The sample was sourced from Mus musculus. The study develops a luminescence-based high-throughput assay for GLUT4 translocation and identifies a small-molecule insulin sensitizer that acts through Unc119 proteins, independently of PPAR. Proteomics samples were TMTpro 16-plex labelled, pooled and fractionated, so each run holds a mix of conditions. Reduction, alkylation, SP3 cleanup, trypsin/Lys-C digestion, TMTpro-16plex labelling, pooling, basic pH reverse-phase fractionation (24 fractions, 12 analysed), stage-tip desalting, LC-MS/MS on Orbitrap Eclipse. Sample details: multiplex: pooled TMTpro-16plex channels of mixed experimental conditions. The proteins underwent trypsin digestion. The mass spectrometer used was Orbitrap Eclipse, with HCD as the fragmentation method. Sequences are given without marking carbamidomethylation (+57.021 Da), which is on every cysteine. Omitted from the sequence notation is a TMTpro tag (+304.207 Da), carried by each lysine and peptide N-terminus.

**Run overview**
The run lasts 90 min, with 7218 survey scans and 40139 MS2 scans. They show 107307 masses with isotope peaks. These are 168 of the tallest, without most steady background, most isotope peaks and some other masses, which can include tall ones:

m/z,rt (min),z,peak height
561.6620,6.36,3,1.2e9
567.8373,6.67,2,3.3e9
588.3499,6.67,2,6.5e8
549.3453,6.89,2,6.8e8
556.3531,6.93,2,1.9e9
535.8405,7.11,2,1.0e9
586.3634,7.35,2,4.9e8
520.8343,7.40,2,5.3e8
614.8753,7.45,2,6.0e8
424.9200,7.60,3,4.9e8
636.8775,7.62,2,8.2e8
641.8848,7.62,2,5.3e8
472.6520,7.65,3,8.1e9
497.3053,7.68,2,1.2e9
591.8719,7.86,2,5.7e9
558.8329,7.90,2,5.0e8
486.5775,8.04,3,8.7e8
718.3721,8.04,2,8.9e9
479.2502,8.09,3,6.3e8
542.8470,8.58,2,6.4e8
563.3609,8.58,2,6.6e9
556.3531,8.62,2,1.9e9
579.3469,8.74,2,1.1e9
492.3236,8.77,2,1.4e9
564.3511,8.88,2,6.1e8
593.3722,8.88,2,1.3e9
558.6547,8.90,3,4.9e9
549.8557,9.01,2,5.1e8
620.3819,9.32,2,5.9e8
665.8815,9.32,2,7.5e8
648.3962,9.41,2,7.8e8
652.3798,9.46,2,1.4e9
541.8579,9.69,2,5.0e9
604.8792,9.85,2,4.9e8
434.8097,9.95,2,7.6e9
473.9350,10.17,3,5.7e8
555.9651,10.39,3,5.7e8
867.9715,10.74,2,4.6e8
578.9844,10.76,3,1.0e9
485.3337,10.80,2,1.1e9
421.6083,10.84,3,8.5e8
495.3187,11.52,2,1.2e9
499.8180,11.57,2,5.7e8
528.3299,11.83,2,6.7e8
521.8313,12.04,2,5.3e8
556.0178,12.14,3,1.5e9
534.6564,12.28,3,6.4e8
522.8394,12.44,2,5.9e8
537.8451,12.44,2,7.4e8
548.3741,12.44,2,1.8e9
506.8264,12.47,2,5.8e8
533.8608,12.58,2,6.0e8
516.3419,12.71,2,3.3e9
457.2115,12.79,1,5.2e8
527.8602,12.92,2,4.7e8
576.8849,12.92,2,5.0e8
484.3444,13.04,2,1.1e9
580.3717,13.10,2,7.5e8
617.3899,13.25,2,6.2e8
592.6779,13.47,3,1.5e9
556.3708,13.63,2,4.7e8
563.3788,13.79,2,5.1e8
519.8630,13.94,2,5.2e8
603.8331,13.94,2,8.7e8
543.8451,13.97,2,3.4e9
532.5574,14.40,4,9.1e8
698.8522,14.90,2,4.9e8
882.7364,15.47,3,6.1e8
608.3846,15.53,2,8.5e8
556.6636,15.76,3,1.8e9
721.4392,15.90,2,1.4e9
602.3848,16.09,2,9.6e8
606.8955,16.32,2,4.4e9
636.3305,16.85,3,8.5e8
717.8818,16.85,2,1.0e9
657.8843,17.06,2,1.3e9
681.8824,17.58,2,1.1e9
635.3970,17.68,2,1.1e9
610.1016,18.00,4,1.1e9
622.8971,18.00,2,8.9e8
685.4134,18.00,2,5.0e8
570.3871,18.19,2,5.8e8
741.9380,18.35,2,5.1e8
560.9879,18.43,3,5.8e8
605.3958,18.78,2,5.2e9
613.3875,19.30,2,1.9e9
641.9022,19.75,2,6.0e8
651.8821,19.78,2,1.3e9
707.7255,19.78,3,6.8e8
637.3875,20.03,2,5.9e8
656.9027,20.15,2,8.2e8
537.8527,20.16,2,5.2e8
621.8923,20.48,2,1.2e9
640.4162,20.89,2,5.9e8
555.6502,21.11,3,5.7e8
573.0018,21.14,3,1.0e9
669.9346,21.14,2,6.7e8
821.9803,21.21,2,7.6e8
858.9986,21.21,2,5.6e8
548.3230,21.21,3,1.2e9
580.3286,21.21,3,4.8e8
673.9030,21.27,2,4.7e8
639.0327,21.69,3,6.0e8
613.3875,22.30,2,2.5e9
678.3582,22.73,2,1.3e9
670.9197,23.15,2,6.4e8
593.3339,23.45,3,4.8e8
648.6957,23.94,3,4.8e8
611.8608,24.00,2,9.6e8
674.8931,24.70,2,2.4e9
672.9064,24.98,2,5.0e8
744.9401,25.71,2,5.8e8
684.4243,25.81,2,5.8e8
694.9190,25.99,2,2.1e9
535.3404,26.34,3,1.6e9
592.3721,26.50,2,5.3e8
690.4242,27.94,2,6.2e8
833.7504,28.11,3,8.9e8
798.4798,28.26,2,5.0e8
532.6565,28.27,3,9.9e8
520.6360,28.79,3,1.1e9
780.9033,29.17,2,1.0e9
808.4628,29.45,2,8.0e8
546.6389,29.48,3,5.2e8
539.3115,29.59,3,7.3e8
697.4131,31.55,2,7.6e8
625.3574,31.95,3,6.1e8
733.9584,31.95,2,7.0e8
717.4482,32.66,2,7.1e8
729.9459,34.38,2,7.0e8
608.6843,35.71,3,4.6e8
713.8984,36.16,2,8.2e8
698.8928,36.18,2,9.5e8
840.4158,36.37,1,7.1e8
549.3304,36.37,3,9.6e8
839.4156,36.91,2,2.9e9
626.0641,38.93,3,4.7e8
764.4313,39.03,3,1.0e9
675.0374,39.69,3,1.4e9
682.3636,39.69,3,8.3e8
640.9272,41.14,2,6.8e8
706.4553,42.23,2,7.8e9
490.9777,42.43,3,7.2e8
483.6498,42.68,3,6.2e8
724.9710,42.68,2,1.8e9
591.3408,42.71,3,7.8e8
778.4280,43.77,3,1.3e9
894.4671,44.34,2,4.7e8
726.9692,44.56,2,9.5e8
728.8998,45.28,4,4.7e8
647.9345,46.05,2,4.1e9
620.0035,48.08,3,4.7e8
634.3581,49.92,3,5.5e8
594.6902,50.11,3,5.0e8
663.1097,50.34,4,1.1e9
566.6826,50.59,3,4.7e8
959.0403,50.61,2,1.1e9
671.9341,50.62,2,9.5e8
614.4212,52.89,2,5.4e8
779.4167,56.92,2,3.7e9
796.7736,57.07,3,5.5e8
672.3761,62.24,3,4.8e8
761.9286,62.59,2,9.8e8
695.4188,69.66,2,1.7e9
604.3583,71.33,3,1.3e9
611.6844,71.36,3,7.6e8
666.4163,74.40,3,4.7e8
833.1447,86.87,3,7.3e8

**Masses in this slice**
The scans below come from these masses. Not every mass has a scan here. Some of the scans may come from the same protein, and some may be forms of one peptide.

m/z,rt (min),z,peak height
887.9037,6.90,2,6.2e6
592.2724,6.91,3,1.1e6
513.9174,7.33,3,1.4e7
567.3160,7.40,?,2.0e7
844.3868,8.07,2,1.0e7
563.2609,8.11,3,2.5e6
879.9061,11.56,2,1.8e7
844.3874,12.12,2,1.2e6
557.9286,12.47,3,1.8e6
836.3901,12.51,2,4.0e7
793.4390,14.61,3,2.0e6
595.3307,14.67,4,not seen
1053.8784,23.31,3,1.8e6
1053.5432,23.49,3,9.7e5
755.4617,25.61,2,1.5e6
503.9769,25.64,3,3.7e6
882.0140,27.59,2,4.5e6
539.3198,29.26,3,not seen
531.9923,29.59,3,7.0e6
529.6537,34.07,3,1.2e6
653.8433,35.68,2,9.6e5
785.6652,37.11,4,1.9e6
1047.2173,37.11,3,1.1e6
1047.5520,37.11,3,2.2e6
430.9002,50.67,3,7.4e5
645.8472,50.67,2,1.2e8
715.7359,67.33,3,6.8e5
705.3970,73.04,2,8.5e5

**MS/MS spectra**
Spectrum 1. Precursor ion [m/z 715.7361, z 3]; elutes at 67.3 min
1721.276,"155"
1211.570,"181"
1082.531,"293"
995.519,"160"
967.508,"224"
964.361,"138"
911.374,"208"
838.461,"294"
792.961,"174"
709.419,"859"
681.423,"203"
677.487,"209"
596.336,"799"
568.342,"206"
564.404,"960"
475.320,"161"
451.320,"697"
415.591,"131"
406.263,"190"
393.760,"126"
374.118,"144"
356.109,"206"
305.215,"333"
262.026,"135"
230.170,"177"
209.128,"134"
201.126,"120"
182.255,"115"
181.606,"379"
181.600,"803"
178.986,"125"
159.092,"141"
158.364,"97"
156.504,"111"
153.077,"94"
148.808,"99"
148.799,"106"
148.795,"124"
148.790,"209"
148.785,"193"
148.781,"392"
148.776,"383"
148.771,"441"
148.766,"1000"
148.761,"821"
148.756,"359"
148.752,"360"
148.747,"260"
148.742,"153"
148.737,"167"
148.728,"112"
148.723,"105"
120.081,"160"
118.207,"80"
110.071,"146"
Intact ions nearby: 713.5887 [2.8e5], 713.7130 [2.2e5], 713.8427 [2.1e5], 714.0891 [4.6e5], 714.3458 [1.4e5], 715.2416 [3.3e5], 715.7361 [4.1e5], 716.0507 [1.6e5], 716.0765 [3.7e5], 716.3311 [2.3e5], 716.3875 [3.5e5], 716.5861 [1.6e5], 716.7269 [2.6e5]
Annotated peaks: 451.320 = y1, 564.404 = y2, 677.487 = y3, 596.336 = b3, 709.419 = b4, 838.461 = b5, 967.508 = b6, 1082.531 = b7, 1211.570 = b8, 568.342 = a3, 681.423 = a4, 356.109 = EED-H2O internal, 374.118 = EED internal, 120.081 = immonium F, 305.215 = cleaved tag
Best match: SGFIEEDELGSILK
Probability correct: 98%

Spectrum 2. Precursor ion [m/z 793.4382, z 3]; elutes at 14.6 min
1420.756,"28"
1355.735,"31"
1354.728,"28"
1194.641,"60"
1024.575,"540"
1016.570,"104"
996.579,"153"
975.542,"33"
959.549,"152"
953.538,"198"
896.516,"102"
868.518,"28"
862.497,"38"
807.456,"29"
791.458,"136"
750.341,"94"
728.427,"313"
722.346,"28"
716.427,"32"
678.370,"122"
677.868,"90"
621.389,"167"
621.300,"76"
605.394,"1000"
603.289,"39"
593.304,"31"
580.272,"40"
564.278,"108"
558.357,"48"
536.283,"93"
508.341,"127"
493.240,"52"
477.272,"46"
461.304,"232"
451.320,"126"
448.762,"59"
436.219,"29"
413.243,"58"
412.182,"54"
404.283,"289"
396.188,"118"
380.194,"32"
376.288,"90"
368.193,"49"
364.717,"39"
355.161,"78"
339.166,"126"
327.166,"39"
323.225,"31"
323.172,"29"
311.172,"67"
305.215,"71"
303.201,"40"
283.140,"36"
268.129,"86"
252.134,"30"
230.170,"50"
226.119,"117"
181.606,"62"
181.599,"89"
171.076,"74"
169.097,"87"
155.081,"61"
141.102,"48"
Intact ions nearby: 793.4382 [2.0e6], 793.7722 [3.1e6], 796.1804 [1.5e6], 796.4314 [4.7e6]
Annotated peaks: 451.320 = y1, 508.341 = y2, 605.394 = y3, 303.201 = y3^2+, 791.458 = y5, 862.497 = y6, 959.549 = y7, 1016.570 = y8, 1354.728 = y12, 677.868 = y12^2+, 404.283 = b1, 461.304 = b2, 558.357 = b3, 728.427 = b5, 896.516 = b7, 953.538 = b8, 1024.575 = b9, 1194.641 = b11, 716.427 = y4-H2O, 376.288 = a1, 868.518 = a7, 996.579 = a9, 141.102 = PA-CO internal, 155.081 = GP internal, 169.097 = PA internal, 171.076 = P(ox)G internal, 226.119 = GPA internal, 268.129 = GPP(ox) internal, 283.140 = GPAG internal, 323.172 = PAGP internal, 339.166 = P(ox)GPA internal, 355.161 = PAGE internal, 396.188 = P(ox)GPAG internal, 436.219 = PP(ox)GPA internal, 493.240 = PP(ox)GPAG internal, 305.215 = cleaved tag, 678.370 = y12^2+ isotope, 1355.735 = y12 isotope
Best match: VGPP(ox)GPAGAP(ox)GPAGPAGEPGK
Probability correct: 70%

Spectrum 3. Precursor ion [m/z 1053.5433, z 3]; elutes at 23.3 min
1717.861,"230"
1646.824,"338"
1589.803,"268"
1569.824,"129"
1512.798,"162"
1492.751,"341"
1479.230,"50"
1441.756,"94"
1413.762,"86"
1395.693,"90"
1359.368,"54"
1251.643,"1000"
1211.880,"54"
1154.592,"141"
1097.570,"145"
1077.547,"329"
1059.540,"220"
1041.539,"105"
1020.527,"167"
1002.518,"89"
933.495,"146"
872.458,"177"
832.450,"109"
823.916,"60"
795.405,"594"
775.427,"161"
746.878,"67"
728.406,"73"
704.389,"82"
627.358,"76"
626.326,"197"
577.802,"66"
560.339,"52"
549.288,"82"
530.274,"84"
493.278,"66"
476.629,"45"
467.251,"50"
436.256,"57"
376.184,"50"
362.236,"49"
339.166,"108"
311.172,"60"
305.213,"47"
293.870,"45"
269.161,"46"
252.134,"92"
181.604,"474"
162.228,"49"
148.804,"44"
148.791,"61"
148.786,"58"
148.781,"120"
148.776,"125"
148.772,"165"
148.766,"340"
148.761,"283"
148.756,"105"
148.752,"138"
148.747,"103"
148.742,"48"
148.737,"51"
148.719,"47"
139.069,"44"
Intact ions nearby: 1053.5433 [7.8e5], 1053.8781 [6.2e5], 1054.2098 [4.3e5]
Annotated peaks: 627.358 = y6, 728.406 = y7, 872.458 = y9, 1097.570 = y11, 549.288 = y11^2+, 1154.592 = y12, 577.802 = y12^2+, 1251.643 = y13, 626.326 = y13^2+, 1395.693 = y15, 1492.751 = y16, 746.878 = y16^2+, 1589.803 = y17, 795.405 = y17^2+, 1646.824 = y18, 823.916 = y18^2+, 1717.861 = y19, 1041.539 = y23^2+, 362.236 = b1, 560.339 = b3, 704.389 = b5, 775.427 = b6, 832.450 = b7, 933.495 = b8, 1020.527 = b9, 1077.547 = b10, 1441.756 = b14, 1512.798 = b15, 1569.824 = b16, 1002.518 = b9-H2O, 1059.540 = b10-H2O, 1413.762 = a14, 252.134 = GPP internal, 339.166 = SGPP internal, 436.256 = PPGLA internal, 493.278 = PPGLAG internal, 305.213 = cleaved tag
Best match: GPTGSAGTSGPPGLAGPPGSPGPQGSTGPQGIR
Probability correct: 99%

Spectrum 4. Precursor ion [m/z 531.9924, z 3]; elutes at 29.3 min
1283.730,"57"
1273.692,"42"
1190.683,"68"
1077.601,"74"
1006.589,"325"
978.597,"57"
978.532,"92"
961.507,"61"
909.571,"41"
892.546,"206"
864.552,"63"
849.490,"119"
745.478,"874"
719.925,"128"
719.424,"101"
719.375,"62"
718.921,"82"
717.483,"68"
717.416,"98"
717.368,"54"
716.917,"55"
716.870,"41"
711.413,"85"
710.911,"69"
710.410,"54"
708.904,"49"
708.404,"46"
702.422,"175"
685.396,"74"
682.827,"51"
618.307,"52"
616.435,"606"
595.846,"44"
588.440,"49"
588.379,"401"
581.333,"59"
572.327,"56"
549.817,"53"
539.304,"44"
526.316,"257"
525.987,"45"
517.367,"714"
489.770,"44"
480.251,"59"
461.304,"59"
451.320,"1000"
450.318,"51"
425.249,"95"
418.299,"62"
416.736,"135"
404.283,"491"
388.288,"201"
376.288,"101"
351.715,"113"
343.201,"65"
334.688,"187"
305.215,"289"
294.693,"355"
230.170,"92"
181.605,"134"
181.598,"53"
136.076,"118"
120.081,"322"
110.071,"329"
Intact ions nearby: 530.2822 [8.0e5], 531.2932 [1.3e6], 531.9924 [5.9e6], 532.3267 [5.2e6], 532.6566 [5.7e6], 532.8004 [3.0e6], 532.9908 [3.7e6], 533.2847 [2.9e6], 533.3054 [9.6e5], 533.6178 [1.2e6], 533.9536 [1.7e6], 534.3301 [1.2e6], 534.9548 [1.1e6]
Annotated peaks: 451.320 = y1, 588.379 = y2, 294.693 = y2^2+, 702.422 = y3, 351.715 = y3^2+, 849.490 = y4, 425.249 = y4^2+, 978.532 = y5, 489.770 = y5^2+, 1077.601 = y6, 539.304 = y6^2+, 1190.683 = y7, 595.846 = y7^2+, 404.283 = b1, 517.367 = b2, 616.435 = b3, 745.478 = b4, 892.546 = b5, 1006.589 = b6, 572.327 = b7^2+, 685.396 = y3-NH3, 343.201 = y3-NH3^2+, 416.736 = y4-NH3^2+, 961.507 = y5-NH3, 376.288 = a1, 588.440 = a3, 717.483 = a4, 864.552 = a5, 978.597 = a6, 525.987 = precursor-H2O^3+, 526.316 = precursor-NH3^3+, 110.071 = immonium H, 120.081 = immonium F, 305.215 = cleaved tag
Best match: VLVEFNHK
Probability correct: 99%

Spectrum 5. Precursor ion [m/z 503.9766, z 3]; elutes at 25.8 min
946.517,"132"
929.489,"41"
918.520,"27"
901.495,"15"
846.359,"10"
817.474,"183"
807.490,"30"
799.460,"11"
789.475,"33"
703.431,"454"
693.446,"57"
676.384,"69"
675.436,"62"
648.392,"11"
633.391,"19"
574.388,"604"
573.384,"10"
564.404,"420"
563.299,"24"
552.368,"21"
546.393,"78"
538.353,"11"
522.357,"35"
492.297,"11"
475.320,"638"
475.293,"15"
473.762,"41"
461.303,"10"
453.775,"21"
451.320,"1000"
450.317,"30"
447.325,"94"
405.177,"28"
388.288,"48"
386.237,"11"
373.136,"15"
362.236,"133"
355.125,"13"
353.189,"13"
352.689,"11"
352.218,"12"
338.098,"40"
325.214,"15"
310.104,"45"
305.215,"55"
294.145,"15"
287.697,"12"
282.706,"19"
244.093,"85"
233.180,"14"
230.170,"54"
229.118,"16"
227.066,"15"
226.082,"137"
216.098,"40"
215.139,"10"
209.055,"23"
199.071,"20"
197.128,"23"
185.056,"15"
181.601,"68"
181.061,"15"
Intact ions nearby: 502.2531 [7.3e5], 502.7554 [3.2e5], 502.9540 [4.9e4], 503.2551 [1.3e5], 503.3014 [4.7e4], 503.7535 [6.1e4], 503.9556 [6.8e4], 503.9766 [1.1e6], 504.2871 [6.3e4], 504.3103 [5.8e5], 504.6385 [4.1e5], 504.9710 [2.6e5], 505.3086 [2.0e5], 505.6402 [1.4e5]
Annotated peaks: 451.320 = y1, 564.404 = y2, 282.706 = y2^2+, 693.446 = y3, 807.490 = y4, 362.236 = b1, 475.320 = b2, 574.388 = b3, 703.431 = b4, 817.474 = b5, 946.517 = b6, 675.436 = y3-H2O, 789.475 = y4-H2O, 918.520 = y5-H2O, 799.460 = b5-H2O, 929.489 = b6-NH3, 447.325 = a2, 546.393 = a3, 216.098 = EN-CO internal, 226.082 = EN-H2O internal, 229.118 = VE internal, 244.093 = EN internal, 355.125 = ENE-H2O internal, 373.136 = ENE internal, 305.215 = cleaved tag
Best match: GLVENELK
Probability correct: 99%

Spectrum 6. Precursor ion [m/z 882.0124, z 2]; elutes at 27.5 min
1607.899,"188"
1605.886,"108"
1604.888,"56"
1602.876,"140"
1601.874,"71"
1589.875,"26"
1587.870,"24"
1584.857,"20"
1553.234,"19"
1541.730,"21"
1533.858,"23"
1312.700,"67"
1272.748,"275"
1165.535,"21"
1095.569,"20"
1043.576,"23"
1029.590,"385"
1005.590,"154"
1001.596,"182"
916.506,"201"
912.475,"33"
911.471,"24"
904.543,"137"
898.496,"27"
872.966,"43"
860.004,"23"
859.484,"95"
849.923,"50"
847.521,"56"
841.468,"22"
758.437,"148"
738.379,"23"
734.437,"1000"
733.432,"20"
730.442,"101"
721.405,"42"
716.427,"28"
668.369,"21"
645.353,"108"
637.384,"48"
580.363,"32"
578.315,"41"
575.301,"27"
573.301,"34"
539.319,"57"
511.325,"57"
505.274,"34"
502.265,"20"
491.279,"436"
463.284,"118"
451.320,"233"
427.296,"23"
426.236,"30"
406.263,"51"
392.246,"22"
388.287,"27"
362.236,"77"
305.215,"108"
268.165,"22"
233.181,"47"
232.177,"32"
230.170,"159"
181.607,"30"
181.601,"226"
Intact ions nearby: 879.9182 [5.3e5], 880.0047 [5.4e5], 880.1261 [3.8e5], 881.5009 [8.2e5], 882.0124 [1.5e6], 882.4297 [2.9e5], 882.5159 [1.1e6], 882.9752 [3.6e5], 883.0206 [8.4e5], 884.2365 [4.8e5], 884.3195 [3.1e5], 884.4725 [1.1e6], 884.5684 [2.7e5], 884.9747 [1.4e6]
Annotated peaks: 451.320 = y1, 580.363 = y2, 637.384 = y3, 734.437 = y4, 847.521 = y5, 904.543 = y6, 1005.590 = y7, 1272.748 = y10, 362.236 = b1, 491.279 = b2, 645.353 = b4, 758.437 = b5, 859.484 = b6, 916.506 = b7, 1029.590 = b8, 1312.700 = b11, 716.427 = y4-H2O, 841.468 = b6-H2O, 898.496 = b7-H2O, 463.284 = a2, 730.442 = a5, 1001.596 = a8, 268.165 = PGI internal, 426.236 = PGITG internal, 539.319 = PGITGL internal, 305.215 = cleaved tag
Best match: GEPGITGLPGEK
Probability correct: 99%

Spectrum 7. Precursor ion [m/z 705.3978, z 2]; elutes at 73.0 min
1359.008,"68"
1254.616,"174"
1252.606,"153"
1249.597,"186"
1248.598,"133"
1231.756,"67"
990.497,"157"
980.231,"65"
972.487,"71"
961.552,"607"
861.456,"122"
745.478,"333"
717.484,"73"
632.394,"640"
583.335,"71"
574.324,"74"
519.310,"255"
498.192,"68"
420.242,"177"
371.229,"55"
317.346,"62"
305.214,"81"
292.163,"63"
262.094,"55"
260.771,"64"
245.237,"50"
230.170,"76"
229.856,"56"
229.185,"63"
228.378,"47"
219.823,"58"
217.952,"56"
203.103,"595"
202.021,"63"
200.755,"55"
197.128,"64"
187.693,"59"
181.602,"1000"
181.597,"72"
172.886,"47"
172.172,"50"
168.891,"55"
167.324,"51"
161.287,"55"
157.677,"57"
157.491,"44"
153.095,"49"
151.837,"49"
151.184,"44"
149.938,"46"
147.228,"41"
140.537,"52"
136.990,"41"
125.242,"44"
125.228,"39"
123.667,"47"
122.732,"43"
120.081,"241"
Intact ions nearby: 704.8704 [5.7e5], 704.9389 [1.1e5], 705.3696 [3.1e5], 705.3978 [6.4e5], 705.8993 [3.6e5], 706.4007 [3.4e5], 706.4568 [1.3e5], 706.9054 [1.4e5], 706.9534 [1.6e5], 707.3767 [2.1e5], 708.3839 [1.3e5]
Annotated peaks: 203.103 = y2, 420.242 = b1, 519.310 = b2, 632.394 = b3, 745.478 = b4, 961.552 = b6, 717.484 = a4, 120.081 = immonium F, 305.214 = cleaved tag
Best match: DVLLTDFVPS
Probability correct: 99%

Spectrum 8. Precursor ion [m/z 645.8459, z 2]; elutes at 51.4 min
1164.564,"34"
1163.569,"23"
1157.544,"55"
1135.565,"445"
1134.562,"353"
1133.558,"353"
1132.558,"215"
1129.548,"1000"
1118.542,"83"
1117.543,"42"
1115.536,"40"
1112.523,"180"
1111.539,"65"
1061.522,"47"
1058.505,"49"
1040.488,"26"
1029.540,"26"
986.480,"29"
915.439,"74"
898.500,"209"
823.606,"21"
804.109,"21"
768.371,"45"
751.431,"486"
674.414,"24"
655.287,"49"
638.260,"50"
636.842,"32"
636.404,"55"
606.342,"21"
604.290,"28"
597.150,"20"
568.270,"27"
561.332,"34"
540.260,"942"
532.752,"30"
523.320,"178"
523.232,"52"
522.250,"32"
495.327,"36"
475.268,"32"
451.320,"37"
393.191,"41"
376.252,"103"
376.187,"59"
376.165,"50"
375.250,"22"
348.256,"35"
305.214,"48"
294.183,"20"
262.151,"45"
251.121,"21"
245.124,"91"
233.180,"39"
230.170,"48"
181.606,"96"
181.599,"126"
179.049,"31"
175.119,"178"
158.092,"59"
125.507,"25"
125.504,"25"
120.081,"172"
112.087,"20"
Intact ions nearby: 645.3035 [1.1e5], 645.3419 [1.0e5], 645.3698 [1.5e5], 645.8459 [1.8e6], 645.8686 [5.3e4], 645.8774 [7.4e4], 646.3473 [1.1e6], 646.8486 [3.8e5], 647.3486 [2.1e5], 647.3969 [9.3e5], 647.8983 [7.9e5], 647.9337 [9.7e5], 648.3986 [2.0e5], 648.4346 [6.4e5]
Annotated peaks: 175.119 = y1, 262.151 = y2, 393.191 = y3, 540.260 = y4, 655.287 = y5, 768.371 = y6, 915.439 = y7, 376.252 = b1, 523.320 = b2, 636.404 = b3, 751.431 = b4, 898.500 = b5, 1029.540 = b6, 158.092 = y1-NH3, 245.124 = y2-NH3, 376.165 = y3-NH3, 522.250 = y4-H2O, 523.232 = y4-NH3, 638.260 = y5-NH3, 348.256 = a1, 495.327 = a2, 636.842 = precursor-H2O^2+, 376.187 = FID internal, 112.087 = immonium R-NH3, 120.081 = immonium F, 305.214 = cleaved tag
Best match: AFIDFMSR
Probability correct: 99%

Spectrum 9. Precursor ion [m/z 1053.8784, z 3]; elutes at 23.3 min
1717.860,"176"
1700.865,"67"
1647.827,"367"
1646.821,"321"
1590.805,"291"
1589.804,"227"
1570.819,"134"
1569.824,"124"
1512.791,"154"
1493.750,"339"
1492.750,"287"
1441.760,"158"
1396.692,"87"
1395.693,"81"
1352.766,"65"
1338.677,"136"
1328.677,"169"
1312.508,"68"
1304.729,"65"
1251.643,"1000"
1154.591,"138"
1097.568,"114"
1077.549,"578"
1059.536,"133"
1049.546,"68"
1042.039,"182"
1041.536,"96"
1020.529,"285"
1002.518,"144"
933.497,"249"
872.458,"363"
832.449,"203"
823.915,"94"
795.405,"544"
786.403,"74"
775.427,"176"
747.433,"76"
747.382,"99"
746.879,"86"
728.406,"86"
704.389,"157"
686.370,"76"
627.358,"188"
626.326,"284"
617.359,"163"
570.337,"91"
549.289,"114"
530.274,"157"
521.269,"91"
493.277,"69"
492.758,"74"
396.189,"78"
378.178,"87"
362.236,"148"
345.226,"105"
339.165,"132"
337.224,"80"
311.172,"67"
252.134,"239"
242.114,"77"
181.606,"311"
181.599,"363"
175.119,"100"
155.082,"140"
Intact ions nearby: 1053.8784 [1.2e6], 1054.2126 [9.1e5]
Annotated peaks: 175.119 = y1, 345.226 = y3, 570.337 = y5, 627.358 = y6, 728.406 = y7, 872.458 = y9, 1097.568 = y11, 549.289 = y11^2+, 1154.591 = y12, 1251.643 = y13, 626.326 = y13^2+, 1338.677 = y14, 1395.693 = y15, 1492.750 = y16, 746.879 = y16^2+, 1589.804 = y17, 795.405 = y17^2+, 1646.821 = y18, 823.915 = y18^2+, 1717.860 = y19, 1041.536 = y23^2+, 362.236 = b1, 617.359 = b4, 704.389 = b5, 775.427 = b6, 832.449 = b7, 933.497 = b8, 1020.529 = b9, 1077.549 = b10, 1328.677 = b13, 1441.760 = b14, 1512.791 = b15, 1569.824 = b16, 786.403 = y17-H2O^2+, 1002.518 = b9-H2O, 1059.536 = b10-H2O, 747.433 = a6, 155.082 = GP internal, 242.114 = SGP internal, 252.134 = GPP internal, 339.165 = SGPP internal, 396.189 = PGSPG internal, 493.277 = PPGLAG internal, 747.382 = y16^2+ isotope, 1042.039 = y23^2+ isotope, 1396.692 = y15 isotope, 1493.750 = y16 isotope, 1570.819 = b16 isotope, 1590.805 = y17 isotope, 1647.827 = y18 isotope
Best match: GPTGSAGTSGPPGLAGPPGSPGPQGSTGPQGIR isolated at M+1
Probability correct: 99%

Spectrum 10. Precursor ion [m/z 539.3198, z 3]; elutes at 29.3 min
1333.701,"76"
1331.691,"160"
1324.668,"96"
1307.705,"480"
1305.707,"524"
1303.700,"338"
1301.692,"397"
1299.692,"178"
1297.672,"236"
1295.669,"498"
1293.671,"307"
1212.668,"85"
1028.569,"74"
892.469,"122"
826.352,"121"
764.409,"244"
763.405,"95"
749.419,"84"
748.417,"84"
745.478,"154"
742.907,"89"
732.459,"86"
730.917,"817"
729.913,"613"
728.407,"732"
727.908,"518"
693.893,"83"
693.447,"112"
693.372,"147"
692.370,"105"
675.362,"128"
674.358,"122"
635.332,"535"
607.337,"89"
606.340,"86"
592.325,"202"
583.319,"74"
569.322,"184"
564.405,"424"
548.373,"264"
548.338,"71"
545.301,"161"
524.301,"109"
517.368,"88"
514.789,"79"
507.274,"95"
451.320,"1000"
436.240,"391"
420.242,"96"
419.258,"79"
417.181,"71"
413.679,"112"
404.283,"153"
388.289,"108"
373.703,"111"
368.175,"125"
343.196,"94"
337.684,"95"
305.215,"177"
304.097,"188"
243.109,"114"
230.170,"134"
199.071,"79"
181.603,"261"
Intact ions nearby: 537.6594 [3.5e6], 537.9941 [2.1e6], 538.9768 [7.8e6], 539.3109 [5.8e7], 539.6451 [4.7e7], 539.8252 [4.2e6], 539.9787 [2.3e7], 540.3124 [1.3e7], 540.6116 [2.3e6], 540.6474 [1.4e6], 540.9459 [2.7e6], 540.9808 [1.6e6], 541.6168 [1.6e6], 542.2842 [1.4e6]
Annotated peaks: no ion series assigned
Best match: no confident match

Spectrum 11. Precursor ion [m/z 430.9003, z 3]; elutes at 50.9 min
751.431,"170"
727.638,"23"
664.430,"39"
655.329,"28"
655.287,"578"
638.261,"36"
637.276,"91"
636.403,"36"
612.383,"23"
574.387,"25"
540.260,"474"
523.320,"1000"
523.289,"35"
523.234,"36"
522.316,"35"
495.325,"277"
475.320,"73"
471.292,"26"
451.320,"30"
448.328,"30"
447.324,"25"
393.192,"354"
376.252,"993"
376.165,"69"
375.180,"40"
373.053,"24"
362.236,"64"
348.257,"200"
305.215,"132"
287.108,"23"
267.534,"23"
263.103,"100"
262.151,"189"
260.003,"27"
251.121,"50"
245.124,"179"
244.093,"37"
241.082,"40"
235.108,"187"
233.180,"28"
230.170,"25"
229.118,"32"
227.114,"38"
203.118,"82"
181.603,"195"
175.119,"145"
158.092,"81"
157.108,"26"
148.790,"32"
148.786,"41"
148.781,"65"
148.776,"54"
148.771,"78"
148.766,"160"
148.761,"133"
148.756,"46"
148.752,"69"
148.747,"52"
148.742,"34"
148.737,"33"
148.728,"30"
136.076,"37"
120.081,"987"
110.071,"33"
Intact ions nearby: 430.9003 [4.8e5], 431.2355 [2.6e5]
The same neutral mass as scan 8, at another charge. Recurring here: scan 8's b2, b3, b4, y1, y2, y3, y4 and y5.
Annotated peaks: 175.119 = y1, 262.151 = y2, 393.192 = y3, 540.260 = y4, 655.287 = y5, 376.252 = b1, 523.320 = b2, 636.403 = b3, 751.431 = b4, 157.108 = y1-H2O, 158.092 = y1-NH3, 245.124 = y2-NH3, 375.180 = y3-H2O, 376.165 = y3-NH3, 523.234 = y4-NH3, 637.276 = y5-H2O, 638.261 = y5-NH3, 348.257 = a1, 495.325 = a2, 229.118 = ID internal, 235.108 = DF-CO internal, 263.103 = DF internal, 120.081 = immonium F, 305.215 = cleaved tag
Best match: AFIDFMSR
Probability correct: 99%

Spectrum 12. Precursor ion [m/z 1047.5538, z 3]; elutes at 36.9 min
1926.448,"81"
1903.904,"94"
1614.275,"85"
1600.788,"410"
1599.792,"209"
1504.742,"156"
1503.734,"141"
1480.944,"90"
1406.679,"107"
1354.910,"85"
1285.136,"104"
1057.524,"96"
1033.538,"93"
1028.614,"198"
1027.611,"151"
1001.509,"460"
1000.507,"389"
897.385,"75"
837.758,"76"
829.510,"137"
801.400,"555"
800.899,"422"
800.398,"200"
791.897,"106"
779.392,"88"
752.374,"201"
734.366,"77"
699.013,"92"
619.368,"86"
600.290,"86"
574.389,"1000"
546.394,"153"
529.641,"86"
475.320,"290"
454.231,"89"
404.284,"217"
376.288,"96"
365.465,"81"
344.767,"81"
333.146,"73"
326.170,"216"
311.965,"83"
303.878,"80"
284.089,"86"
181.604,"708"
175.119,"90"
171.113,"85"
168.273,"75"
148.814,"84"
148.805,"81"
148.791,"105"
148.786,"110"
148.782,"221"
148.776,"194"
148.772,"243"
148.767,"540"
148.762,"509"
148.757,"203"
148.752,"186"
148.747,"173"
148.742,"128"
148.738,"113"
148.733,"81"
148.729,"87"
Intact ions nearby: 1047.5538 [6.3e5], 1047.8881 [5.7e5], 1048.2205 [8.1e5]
Annotated peaks: 175.119 = y1, 1000.507 = y9, 1599.792 = y16, 800.398 = y16^2+, 404.284 = b1, 475.320 = b2, 574.389 = b3, 829.510 = b6, 1027.611 = b8, 376.288 = a1, 546.394 = a3, 326.170 = PLD internal, 454.231 = PTGPT internal, 800.899 = y16^2+ isotope, 801.400 = y16^2+ 2nd isotope, 1001.509 = y9 isotope, 1028.614 = b8 isotope, 1600.788 = y16 isotope
Best match: VAVPTGPTPLDSTPPGGGPHPLTGQEEAR isolated at M+1
Probability correct: 90%

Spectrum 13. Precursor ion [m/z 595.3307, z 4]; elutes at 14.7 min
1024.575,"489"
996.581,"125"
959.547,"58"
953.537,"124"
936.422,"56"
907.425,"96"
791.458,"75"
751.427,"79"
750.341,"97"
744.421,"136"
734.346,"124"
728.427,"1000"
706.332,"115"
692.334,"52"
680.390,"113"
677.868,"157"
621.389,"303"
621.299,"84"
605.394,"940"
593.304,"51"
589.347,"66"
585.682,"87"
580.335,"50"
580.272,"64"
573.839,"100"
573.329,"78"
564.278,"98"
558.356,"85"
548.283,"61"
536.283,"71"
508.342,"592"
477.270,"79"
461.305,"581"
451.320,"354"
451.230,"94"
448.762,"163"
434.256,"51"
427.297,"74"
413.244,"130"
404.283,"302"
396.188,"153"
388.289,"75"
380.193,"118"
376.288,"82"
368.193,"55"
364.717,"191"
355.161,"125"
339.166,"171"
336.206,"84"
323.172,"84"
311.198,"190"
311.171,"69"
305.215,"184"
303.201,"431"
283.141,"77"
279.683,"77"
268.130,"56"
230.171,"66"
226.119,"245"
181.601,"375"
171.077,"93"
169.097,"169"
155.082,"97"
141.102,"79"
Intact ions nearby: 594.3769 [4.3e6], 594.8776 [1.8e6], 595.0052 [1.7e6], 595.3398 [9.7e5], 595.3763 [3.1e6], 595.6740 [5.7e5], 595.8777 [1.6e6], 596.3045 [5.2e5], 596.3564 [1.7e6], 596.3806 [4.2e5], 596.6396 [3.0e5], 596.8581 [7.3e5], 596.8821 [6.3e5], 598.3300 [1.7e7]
Annotated peaks: 451.320 = y1, 508.342 = y2, 605.394 = y3, 303.201 = y3^2+, 791.458 = y5, 959.547 = y7, 677.868 = y12^2+, 404.283 = b1, 461.305 = b2, 558.356 = b3, 728.427 = b5, 953.537 = b8, 1024.575 = b9, 376.288 = a1, 996.581 = a9, 141.102 = PA-CO internal, 155.082 = GP internal, 169.097 = PA internal, 171.077 = P(ox)G internal, 226.119 = GPA internal, 268.130 = GPP(ox) internal, 283.141 = GPAG internal, 323.172 = PAGP internal, 339.166 = P(ox)GPA internal, 355.161 = PAGE internal, 396.188 = P(ox)GPAG internal, 451.230 = PAGPAG internal, 305.215 = cleaved tag
Best match: VGPP(ox)GPAGAP(ox)GPAGPAGEPGK
Probability correct: 70%

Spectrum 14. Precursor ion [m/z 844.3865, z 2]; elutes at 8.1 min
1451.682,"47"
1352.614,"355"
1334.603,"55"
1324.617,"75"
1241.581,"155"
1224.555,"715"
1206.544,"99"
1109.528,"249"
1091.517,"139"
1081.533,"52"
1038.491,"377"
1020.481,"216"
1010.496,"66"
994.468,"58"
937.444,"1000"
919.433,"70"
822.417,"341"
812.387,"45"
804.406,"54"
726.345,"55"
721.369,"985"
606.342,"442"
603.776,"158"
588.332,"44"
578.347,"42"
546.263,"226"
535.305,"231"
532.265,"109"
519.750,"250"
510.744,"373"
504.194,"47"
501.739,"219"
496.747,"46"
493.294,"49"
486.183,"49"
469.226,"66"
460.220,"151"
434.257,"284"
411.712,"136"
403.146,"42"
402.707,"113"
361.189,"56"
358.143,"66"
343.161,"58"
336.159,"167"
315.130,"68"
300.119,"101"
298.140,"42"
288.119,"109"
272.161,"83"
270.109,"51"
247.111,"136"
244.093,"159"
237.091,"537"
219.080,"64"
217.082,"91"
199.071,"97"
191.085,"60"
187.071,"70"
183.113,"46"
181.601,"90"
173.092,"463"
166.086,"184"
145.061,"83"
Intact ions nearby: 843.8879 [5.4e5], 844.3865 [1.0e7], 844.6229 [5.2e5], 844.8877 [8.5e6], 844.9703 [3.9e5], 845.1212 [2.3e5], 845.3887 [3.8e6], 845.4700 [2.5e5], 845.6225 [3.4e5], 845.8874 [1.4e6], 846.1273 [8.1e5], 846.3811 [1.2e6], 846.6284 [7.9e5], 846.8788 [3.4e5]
Annotated peaks: 237.091 = y2, 336.159 = y3, 434.257 = b1, 535.305 = b2, 606.342 = b3, 721.369 = b4, 822.417 = b5, 937.444 = b6, 1038.491 = b7, 1109.528 = b8, 1224.555 = b9, 1352.614 = b10, 1451.682 = b11, 173.092 = y2-CH4SO, 219.080 = y2-H2O, 272.161 = y3-CH4SO, 588.332 = b3-H2O, 804.406 = b5-H2O, 919.433 = b6-H2O, 1020.481 = b7-H2O, 1091.517 = b8-H2O, 1206.544 = b9-H2O, 1334.603 = b10-H2O, 578.347 = a3, 1010.496 = a7, 1081.533 = a8, 1324.617 = a10, 812.387 = precursor-CH4SO^2+, 187.071 = AD internal, 199.071 = DT-H2O internal, 217.082 = DT internal, 244.093 = DQ internal, 247.111 = VM(ox) internal, 270.109 = TAD-H2O internal, 288.119 = TAD internal, 315.130 = ADQ internal, 343.161 = DQV internal, 403.146 = ADTD internal
Best match: ETADTDTADQVM(ox)A
Probability correct: 99%

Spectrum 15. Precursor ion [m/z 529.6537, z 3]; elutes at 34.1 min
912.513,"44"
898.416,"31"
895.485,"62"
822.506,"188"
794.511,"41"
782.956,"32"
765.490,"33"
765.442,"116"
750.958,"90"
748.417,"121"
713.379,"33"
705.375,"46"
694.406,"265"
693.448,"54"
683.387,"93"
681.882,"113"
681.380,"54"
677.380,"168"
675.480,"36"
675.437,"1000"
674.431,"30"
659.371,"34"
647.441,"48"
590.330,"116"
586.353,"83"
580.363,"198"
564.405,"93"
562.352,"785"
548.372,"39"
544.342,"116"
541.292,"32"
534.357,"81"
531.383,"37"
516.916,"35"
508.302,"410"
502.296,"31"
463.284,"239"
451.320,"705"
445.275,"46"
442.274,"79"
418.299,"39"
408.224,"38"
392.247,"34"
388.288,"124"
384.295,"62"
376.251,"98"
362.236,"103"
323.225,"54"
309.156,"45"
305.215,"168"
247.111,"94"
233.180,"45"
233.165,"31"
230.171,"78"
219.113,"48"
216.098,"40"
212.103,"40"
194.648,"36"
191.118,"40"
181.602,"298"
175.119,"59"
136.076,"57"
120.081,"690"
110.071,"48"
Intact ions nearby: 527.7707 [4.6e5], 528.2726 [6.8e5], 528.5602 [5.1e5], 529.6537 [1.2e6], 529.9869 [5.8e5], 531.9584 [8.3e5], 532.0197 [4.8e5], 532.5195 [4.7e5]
Annotated peaks: 451.320 = y1, 580.363 = y2, 694.406 = y3, 765.442 = y4, 912.513 = y5, 376.251 = b1, 463.284 = b2, 562.352 = b3, 675.437 = b4, 822.506 = b5, 677.380 = y3-NH3, 748.417 = y4-NH3, 895.485 = y5-NH3, 445.275 = b2-H2O, 544.342 = b3-H2O, 534.357 = a3, 647.441 = a4, 794.511 = a5, 191.118 = FA-CO internal, 219.113 = FA internal, 120.081 = immonium F, 305.215 = cleaved tag
Best match: ASVLFANEK
Probability correct: 99%

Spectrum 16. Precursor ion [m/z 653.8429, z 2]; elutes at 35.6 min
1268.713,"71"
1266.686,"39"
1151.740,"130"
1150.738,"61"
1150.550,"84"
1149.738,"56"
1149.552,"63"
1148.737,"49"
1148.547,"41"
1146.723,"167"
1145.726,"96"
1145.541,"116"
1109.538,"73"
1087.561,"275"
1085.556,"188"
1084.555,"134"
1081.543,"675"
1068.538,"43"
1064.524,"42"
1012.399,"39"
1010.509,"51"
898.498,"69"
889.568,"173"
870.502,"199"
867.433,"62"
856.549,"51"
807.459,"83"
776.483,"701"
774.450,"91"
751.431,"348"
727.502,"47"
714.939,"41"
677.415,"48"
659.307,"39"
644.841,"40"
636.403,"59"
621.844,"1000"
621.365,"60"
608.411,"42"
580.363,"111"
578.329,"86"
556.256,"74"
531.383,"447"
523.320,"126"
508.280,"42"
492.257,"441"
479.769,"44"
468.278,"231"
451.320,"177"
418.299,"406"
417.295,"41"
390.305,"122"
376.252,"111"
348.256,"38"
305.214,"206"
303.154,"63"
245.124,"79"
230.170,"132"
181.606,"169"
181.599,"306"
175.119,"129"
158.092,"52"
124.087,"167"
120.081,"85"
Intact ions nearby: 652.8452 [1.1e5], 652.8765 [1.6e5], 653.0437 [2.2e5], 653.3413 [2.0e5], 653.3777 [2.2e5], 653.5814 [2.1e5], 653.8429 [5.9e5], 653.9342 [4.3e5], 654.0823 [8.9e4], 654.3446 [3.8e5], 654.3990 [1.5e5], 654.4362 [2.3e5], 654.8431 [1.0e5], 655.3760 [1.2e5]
Relative to scan 11, the neutral mass is about 15.99 Da heavier. Recurring here: scan 11's b1, b2, b3, b4 and y1. Shifted by that mass: scan 11's y4 to 556.256.
Annotated peaks: 175.119 = y1, 556.256 = y4, 376.252 = b1, 523.320 = b2, 636.403 = b3, 751.431 = b4, 898.498 = b5, 158.092 = y1-NH3, 245.124 = y2-NH3, 492.257 = y4-CH4SO, 867.433 = y7-CH4SO, 348.256 = a1, 608.411 = a3, 870.502 = a5, 621.844 = precursor-CH4SO^2+, 644.841 = precursor-H2O^2+, 120.081 = immonium F, 305.214 = cleaved tag
Best match: AFIDFM(ox)SR
Probability correct: 85%

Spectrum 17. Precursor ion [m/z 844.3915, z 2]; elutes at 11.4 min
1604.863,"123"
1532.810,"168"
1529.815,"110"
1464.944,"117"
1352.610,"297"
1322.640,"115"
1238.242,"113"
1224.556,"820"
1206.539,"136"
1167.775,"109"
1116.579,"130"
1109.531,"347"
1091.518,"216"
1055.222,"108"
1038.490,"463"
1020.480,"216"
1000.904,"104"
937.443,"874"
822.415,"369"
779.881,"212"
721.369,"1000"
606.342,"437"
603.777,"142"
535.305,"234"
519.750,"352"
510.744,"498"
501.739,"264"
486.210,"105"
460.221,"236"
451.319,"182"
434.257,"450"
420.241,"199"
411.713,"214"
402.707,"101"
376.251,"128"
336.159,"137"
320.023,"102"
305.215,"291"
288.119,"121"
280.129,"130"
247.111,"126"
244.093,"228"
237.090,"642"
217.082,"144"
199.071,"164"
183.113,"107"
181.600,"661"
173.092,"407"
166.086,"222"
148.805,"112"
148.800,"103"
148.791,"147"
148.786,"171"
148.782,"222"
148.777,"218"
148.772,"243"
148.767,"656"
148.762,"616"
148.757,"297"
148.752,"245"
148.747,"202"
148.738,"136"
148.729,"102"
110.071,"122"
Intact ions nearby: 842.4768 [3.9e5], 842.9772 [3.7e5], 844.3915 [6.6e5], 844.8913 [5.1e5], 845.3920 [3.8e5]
Same precursor as scan 14, but 3 min later. Recurring here: scan 14's b5, b6, b7, b8, b9, b10, y2 and y3.
Annotated peaks: 237.090 = y2, 336.159 = y3, 434.257 = b1, 535.305 = b2, 606.342 = b3, 721.369 = b4, 822.415 = b5, 937.443 = b6, 1038.490 = b7, 1109.531 = b8, 1224.556 = b9, 1352.610 = b10, 173.092 = y2-CH4SO, 1020.480 = b7-H2O, 1091.518 = b8-H2O, 1206.539 = b9-H2O, 288.119 = TAD internal, 305.215 = cleaved tag
Best match: ETADTDTADQVM(ox)A
Probability correct: 99%

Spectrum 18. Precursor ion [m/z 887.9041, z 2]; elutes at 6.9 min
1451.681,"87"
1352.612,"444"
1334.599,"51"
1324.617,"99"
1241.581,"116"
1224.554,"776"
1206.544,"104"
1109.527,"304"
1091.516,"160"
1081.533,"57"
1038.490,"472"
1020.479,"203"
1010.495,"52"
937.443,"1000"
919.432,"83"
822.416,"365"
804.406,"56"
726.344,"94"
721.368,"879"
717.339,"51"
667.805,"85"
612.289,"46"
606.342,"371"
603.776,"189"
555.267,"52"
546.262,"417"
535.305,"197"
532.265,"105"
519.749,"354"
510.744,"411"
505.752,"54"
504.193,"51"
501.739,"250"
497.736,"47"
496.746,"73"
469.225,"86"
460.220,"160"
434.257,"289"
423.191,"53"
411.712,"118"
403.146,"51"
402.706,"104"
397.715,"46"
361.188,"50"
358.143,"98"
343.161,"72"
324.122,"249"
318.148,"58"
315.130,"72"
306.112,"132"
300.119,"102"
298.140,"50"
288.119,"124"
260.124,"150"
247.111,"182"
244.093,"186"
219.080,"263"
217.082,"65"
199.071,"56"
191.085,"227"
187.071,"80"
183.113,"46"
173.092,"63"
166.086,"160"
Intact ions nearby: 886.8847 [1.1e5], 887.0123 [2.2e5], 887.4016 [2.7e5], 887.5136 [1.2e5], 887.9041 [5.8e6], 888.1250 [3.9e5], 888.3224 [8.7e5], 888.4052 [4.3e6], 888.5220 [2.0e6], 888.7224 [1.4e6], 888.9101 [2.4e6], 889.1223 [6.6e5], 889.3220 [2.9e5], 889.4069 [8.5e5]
Compared with scan 17, the neutral mass is about 87.03 Da heavier. Recurring here: scan 17's b3, b4, b5, b6, b7, b8, b9 and b10. Moved by the same mass: scan 17's y2 to 324.122 (y3 here), y3 to 423.191 (y4 here).
Annotated peaks: 324.122 = y3, 423.191 = y4, 434.257 = b1, 535.305 = b2, 606.342 = b3, 721.368 = b4, 822.416 = b5, 937.443 = b6, 1038.490 = b7, 1109.527 = b8, 1224.554 = b9, 1352.612 = b10, 1451.681 = b11, 260.124 = y3-CH4SO, 306.112 = y3-H2O, 804.406 = b5-H2O, 919.432 = b6-H2O, 1020.479 = b7-H2O, 1091.516 = b8-H2O, 1206.544 = b9-H2O, 1334.599 = b10-H2O, 1010.495 = a7, 1081.533 = a8, 1324.617 = a10, 173.092 = TA internal, 187.071 = AD internal, 191.085 = M(ox)A-CO internal, 199.071 = DT-H2O internal, 217.082 = DT internal, 219.080 = M(ox)A internal, 244.093 = DQ internal, 247.111 = VM(ox) internal, 288.119 = TAD internal, 315.130 = ADQ internal, 318.148 = VM(ox)A internal, 343.161 = DQV internal, 403.146 = ADTD internal
Best match: ETADTDTADQVM(ox)AS
Probability correct: 99%

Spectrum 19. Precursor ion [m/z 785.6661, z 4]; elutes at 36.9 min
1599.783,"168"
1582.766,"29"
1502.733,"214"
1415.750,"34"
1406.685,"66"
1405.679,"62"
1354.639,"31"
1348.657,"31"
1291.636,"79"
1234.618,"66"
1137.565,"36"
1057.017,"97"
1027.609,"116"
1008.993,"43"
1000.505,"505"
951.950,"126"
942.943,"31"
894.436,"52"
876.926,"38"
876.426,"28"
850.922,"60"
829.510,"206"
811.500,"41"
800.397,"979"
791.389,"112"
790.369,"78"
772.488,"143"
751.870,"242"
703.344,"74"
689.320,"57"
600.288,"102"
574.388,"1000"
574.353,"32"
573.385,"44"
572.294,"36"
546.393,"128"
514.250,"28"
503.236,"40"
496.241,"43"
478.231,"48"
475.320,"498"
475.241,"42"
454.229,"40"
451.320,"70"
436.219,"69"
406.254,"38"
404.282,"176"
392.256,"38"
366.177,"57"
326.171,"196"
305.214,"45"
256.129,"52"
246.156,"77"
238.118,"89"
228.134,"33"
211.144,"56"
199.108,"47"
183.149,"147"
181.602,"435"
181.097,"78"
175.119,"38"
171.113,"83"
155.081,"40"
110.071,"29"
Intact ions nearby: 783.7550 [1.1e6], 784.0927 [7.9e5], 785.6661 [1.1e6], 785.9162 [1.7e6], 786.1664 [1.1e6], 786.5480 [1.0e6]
Annotated peaks: 175.119 = y1, 246.156 = y2, 689.320 = y6, 790.369 = y7, 1000.505 = y9, 1137.565 = y10, 1234.618 = y11, 1291.636 = y12, 1348.657 = y13, 1405.679 = y14, 703.344 = y14^2+, 1502.733 = y15, 751.870 = y15^2+, 1599.783 = y16, 800.397 = y16^2+, 850.922 = y17^2+, 894.436 = y18^2+, 951.950 = y19^2+, 1057.017 = y21^2+, 404.282 = b1, 475.320 = b2, 574.388 = b3, 772.488 = b5, 829.510 = b6, 1027.609 = b8, 1582.766 = y16-NH3, 791.389 = y16-H2O^2+, 942.943 = y19-H2O^2+, 811.500 = b6-H2O, 546.393 = a3, 155.081 = GP internal, 171.113 = AV internal, 181.097 = PT-H2O internal, 183.149 = PL-CO internal, 199.108 = PT internal, 211.144 = PL internal, 238.118 = PTG-H2O internal, 256.129 = PTG internal, 326.171 = PLD internal, 366.177 = PPGGG internal, 454.229 = PTGPT internal, 503.236 = PGGGPH internal, 514.250 = PLDST internal, 110.071 = immonium H, 305.214 = cleaved tag, 1406.685 = y14 isotope
Best match: VAVPTGPTPLDSTPPGGGPHPLTGQEEAR
Probability correct: 99%

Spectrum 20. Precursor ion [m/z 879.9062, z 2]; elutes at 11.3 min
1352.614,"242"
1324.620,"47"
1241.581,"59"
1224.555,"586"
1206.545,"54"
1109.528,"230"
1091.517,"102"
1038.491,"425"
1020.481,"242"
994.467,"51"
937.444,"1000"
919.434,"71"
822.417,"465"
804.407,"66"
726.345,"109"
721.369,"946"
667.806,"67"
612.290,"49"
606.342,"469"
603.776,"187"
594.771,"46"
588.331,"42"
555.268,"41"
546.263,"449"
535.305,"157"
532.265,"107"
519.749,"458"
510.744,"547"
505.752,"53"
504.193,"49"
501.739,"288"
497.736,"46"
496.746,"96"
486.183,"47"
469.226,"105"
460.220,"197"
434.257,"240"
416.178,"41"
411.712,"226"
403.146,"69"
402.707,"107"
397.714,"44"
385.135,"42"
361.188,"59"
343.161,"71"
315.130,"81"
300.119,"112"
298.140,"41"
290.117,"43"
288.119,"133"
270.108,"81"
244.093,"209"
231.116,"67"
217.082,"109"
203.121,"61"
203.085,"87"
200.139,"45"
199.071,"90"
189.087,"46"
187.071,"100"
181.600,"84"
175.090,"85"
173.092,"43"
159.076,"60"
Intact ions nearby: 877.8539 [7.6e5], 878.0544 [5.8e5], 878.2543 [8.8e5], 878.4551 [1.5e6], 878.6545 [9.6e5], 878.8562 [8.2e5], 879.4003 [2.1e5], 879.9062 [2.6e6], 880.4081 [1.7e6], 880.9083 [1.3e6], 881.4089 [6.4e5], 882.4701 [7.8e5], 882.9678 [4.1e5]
Compared with scan 18, this peptide measures about 16.00 Da lighter. Shared peaks include that scan's b3, b4, b5, b6, b7, b8, b9 and b10.
Annotated peaks: 434.257 = b1, 535.305 = b2, 606.342 = b3, 721.369 = b4, 822.417 = b5, 937.444 = b6, 1038.491 = b7, 1109.528 = b8, 1224.555 = b9, 1352.614 = b10, 159.076 = y2-H2O, 290.117 = y3-H2O, 588.331 = b3-H2O, 804.407 = b5-H2O, 919.434 = b6-H2O, 1020.481 = b7-H2O, 1091.517 = b8-H2O, 1206.545 = b9-H2O, 1324.620 = a10, 173.092 = TA internal, 175.090 = MA-CO internal, 187.071 = AD internal, 189.087 = DT-CO internal, 199.071 = DT-H2O internal, 203.085 = MA internal, 203.121 = VM-CO internal, 217.082 = DT internal, 231.116 = VM internal, 244.093 = DQ internal, 270.108 = TAD-H2O internal, 288.119 = TAD internal, 315.130 = ADQ internal, 343.161 = DQV internal, 403.146 = ADTD internal, 416.178 = TADQ internal
Best match: ETADTDTADQVMAS
Probability correct: 99%

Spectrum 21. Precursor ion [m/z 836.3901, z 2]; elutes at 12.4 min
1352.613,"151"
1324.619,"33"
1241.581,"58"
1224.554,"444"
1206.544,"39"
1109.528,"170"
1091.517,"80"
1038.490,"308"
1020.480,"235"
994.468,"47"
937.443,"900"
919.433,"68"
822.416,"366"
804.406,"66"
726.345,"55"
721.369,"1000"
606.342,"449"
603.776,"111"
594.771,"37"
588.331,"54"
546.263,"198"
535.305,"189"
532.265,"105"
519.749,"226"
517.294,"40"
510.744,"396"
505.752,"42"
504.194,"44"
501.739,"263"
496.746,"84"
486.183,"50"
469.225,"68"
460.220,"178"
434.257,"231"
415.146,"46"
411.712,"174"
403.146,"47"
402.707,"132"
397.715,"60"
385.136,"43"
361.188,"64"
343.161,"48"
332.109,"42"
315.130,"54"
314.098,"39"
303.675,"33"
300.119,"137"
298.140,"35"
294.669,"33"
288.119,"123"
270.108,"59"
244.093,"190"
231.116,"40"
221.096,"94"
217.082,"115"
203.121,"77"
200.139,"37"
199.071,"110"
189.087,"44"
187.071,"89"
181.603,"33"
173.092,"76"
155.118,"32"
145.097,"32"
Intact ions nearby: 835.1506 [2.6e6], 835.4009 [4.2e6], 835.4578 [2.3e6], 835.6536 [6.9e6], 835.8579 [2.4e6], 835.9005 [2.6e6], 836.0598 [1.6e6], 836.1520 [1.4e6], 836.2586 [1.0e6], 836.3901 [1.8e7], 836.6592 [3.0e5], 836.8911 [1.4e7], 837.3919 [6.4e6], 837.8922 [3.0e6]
Compared with scan 14, the neutral mass is about 15.99 Da lighter. The peaks in common include scan 14's b3, b4, b5, b6, b7, b8, b9 and b10. Moved by the same mass: that scan's y2 to 221.096.
Annotated peaks: 221.096 = y2, 434.257 = b1, 535.305 = b2, 606.342 = b3, 721.369 = b4, 822.416 = b5, 937.443 = b6, 1038.490 = b7, 1109.528 = b8, 1224.554 = b9, 1352.613 = b10, 517.294 = b2-H2O, 588.331 = b3-H2O, 804.406 = b5-H2O, 919.433 = b6-H2O, 1020.480 = b7-H2O, 1091.517 = b8-H2O, 1206.544 = b9-H2O, 1324.619 = a10, 145.097 = TA-CO internal, 173.092 = TA internal, 187.071 = AD internal, 189.087 = DT-CO internal, 199.071 = DT-H2O internal, 203.121 = VM-CO internal, 217.082 = DT internal, 231.116 = VM internal, 244.093 = DQ internal, 270.108 = TAD-H2O internal, 288.119 = TAD internal, 314.098 = DTD-H2O internal, 315.130 = ADQ internal, 332.109 = DTD internal, 343.161 = DQV internal, 403.146 = ADTD internal
Best match: ETADTDTADQVMA
Probability correct: 99%

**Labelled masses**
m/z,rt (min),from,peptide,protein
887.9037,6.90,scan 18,ETADTDTADQVM(ox)AS,Actn1
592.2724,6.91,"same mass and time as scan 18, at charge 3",ETADTDTADQVM(ox)AS,Actn1
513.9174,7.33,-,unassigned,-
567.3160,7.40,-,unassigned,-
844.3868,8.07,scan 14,ETADTDTADQVM(ox)A,Actn1
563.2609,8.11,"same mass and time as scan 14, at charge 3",ETADTDTADQVM(ox)A,Actn1
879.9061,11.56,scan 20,ETADTDTADQVMAS,Actn1
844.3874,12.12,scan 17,ETADTDTADQVM(ox)A,Actn1
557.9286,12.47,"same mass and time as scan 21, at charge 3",ETADTDTADQVMA,Actn1
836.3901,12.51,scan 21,ETADTDTADQVMA,Actn1
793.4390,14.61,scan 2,VGPP(ox)GPAGAP(ox)GPAGPAGEPGK (uncertain),"Col5a2, if the peptide is right"
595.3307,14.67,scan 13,VGPP(ox)GPAGAP(ox)GPAGPAGEPGK (uncertain),"Col5a2, if the peptide is right"
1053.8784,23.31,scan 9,GPTGSAGTSGPPGLAGPPGSPGPQGSTGPQGIR isolated at M+1,Col5a2
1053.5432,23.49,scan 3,GPTGSAGTSGPPGLAGPPGSPGPQGSTGPQGIR,Col5a2
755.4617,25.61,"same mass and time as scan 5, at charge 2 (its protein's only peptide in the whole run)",GLVENELK,Lmcd1 (rests on one peptide)
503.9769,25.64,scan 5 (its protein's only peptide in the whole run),GLVENELK,Lmcd1 (rests on one peptide)
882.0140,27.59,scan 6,GEPGITGLPGEK,Col5a2
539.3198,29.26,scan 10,unassigned,-
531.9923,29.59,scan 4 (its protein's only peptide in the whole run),VLVEFNHK,Commd10 (rests on one peptide)
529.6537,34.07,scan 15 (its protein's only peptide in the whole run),ASVLFANEK,Cdc27 (rests on one peptide)
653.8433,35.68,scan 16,AFIDFM(ox)SR,Actn1 (or a close relative)
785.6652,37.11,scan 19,VAVPTGPTPLDSTPPGGGPHPLTGQEEAR,Usp19
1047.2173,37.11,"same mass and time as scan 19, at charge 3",VAVPTGPTPLDSTPPGGGPHPLTGQEEAR,Usp19
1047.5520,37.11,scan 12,VAVPTGPTPLDSTPPGGGPHPLTGQEEAR isolated at M+1,Usp19
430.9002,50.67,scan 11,AFIDFMSR,Actn1 (or a close relative)
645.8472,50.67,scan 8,AFIDFMSR,Actn1 (or a close relative)
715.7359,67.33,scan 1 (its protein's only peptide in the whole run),SGFIEEDELGSILK,Pvalb (rests on one peptide)
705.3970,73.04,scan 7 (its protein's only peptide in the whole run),DVLLTDFVPS,Dhrs7b (rests on one peptide)

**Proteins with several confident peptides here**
- Scans 3, 6 and 9: 2 peptides of Collagen alpha-2(V) chain (Col5a2, Q3U962). These scans cover residues 430-462 and 718-729 of its 1497 residues. Scans 2 and 13 may belong here too.
- Scans 8, 11, 14, 16, 17, 18, 20 and 21: 3 peptides of Alpha-actinin-1 (Actn1, Q7TPR4). These scans cover residues 811-832 of its 892 residues. 1 of the peptides could also come from a close relative.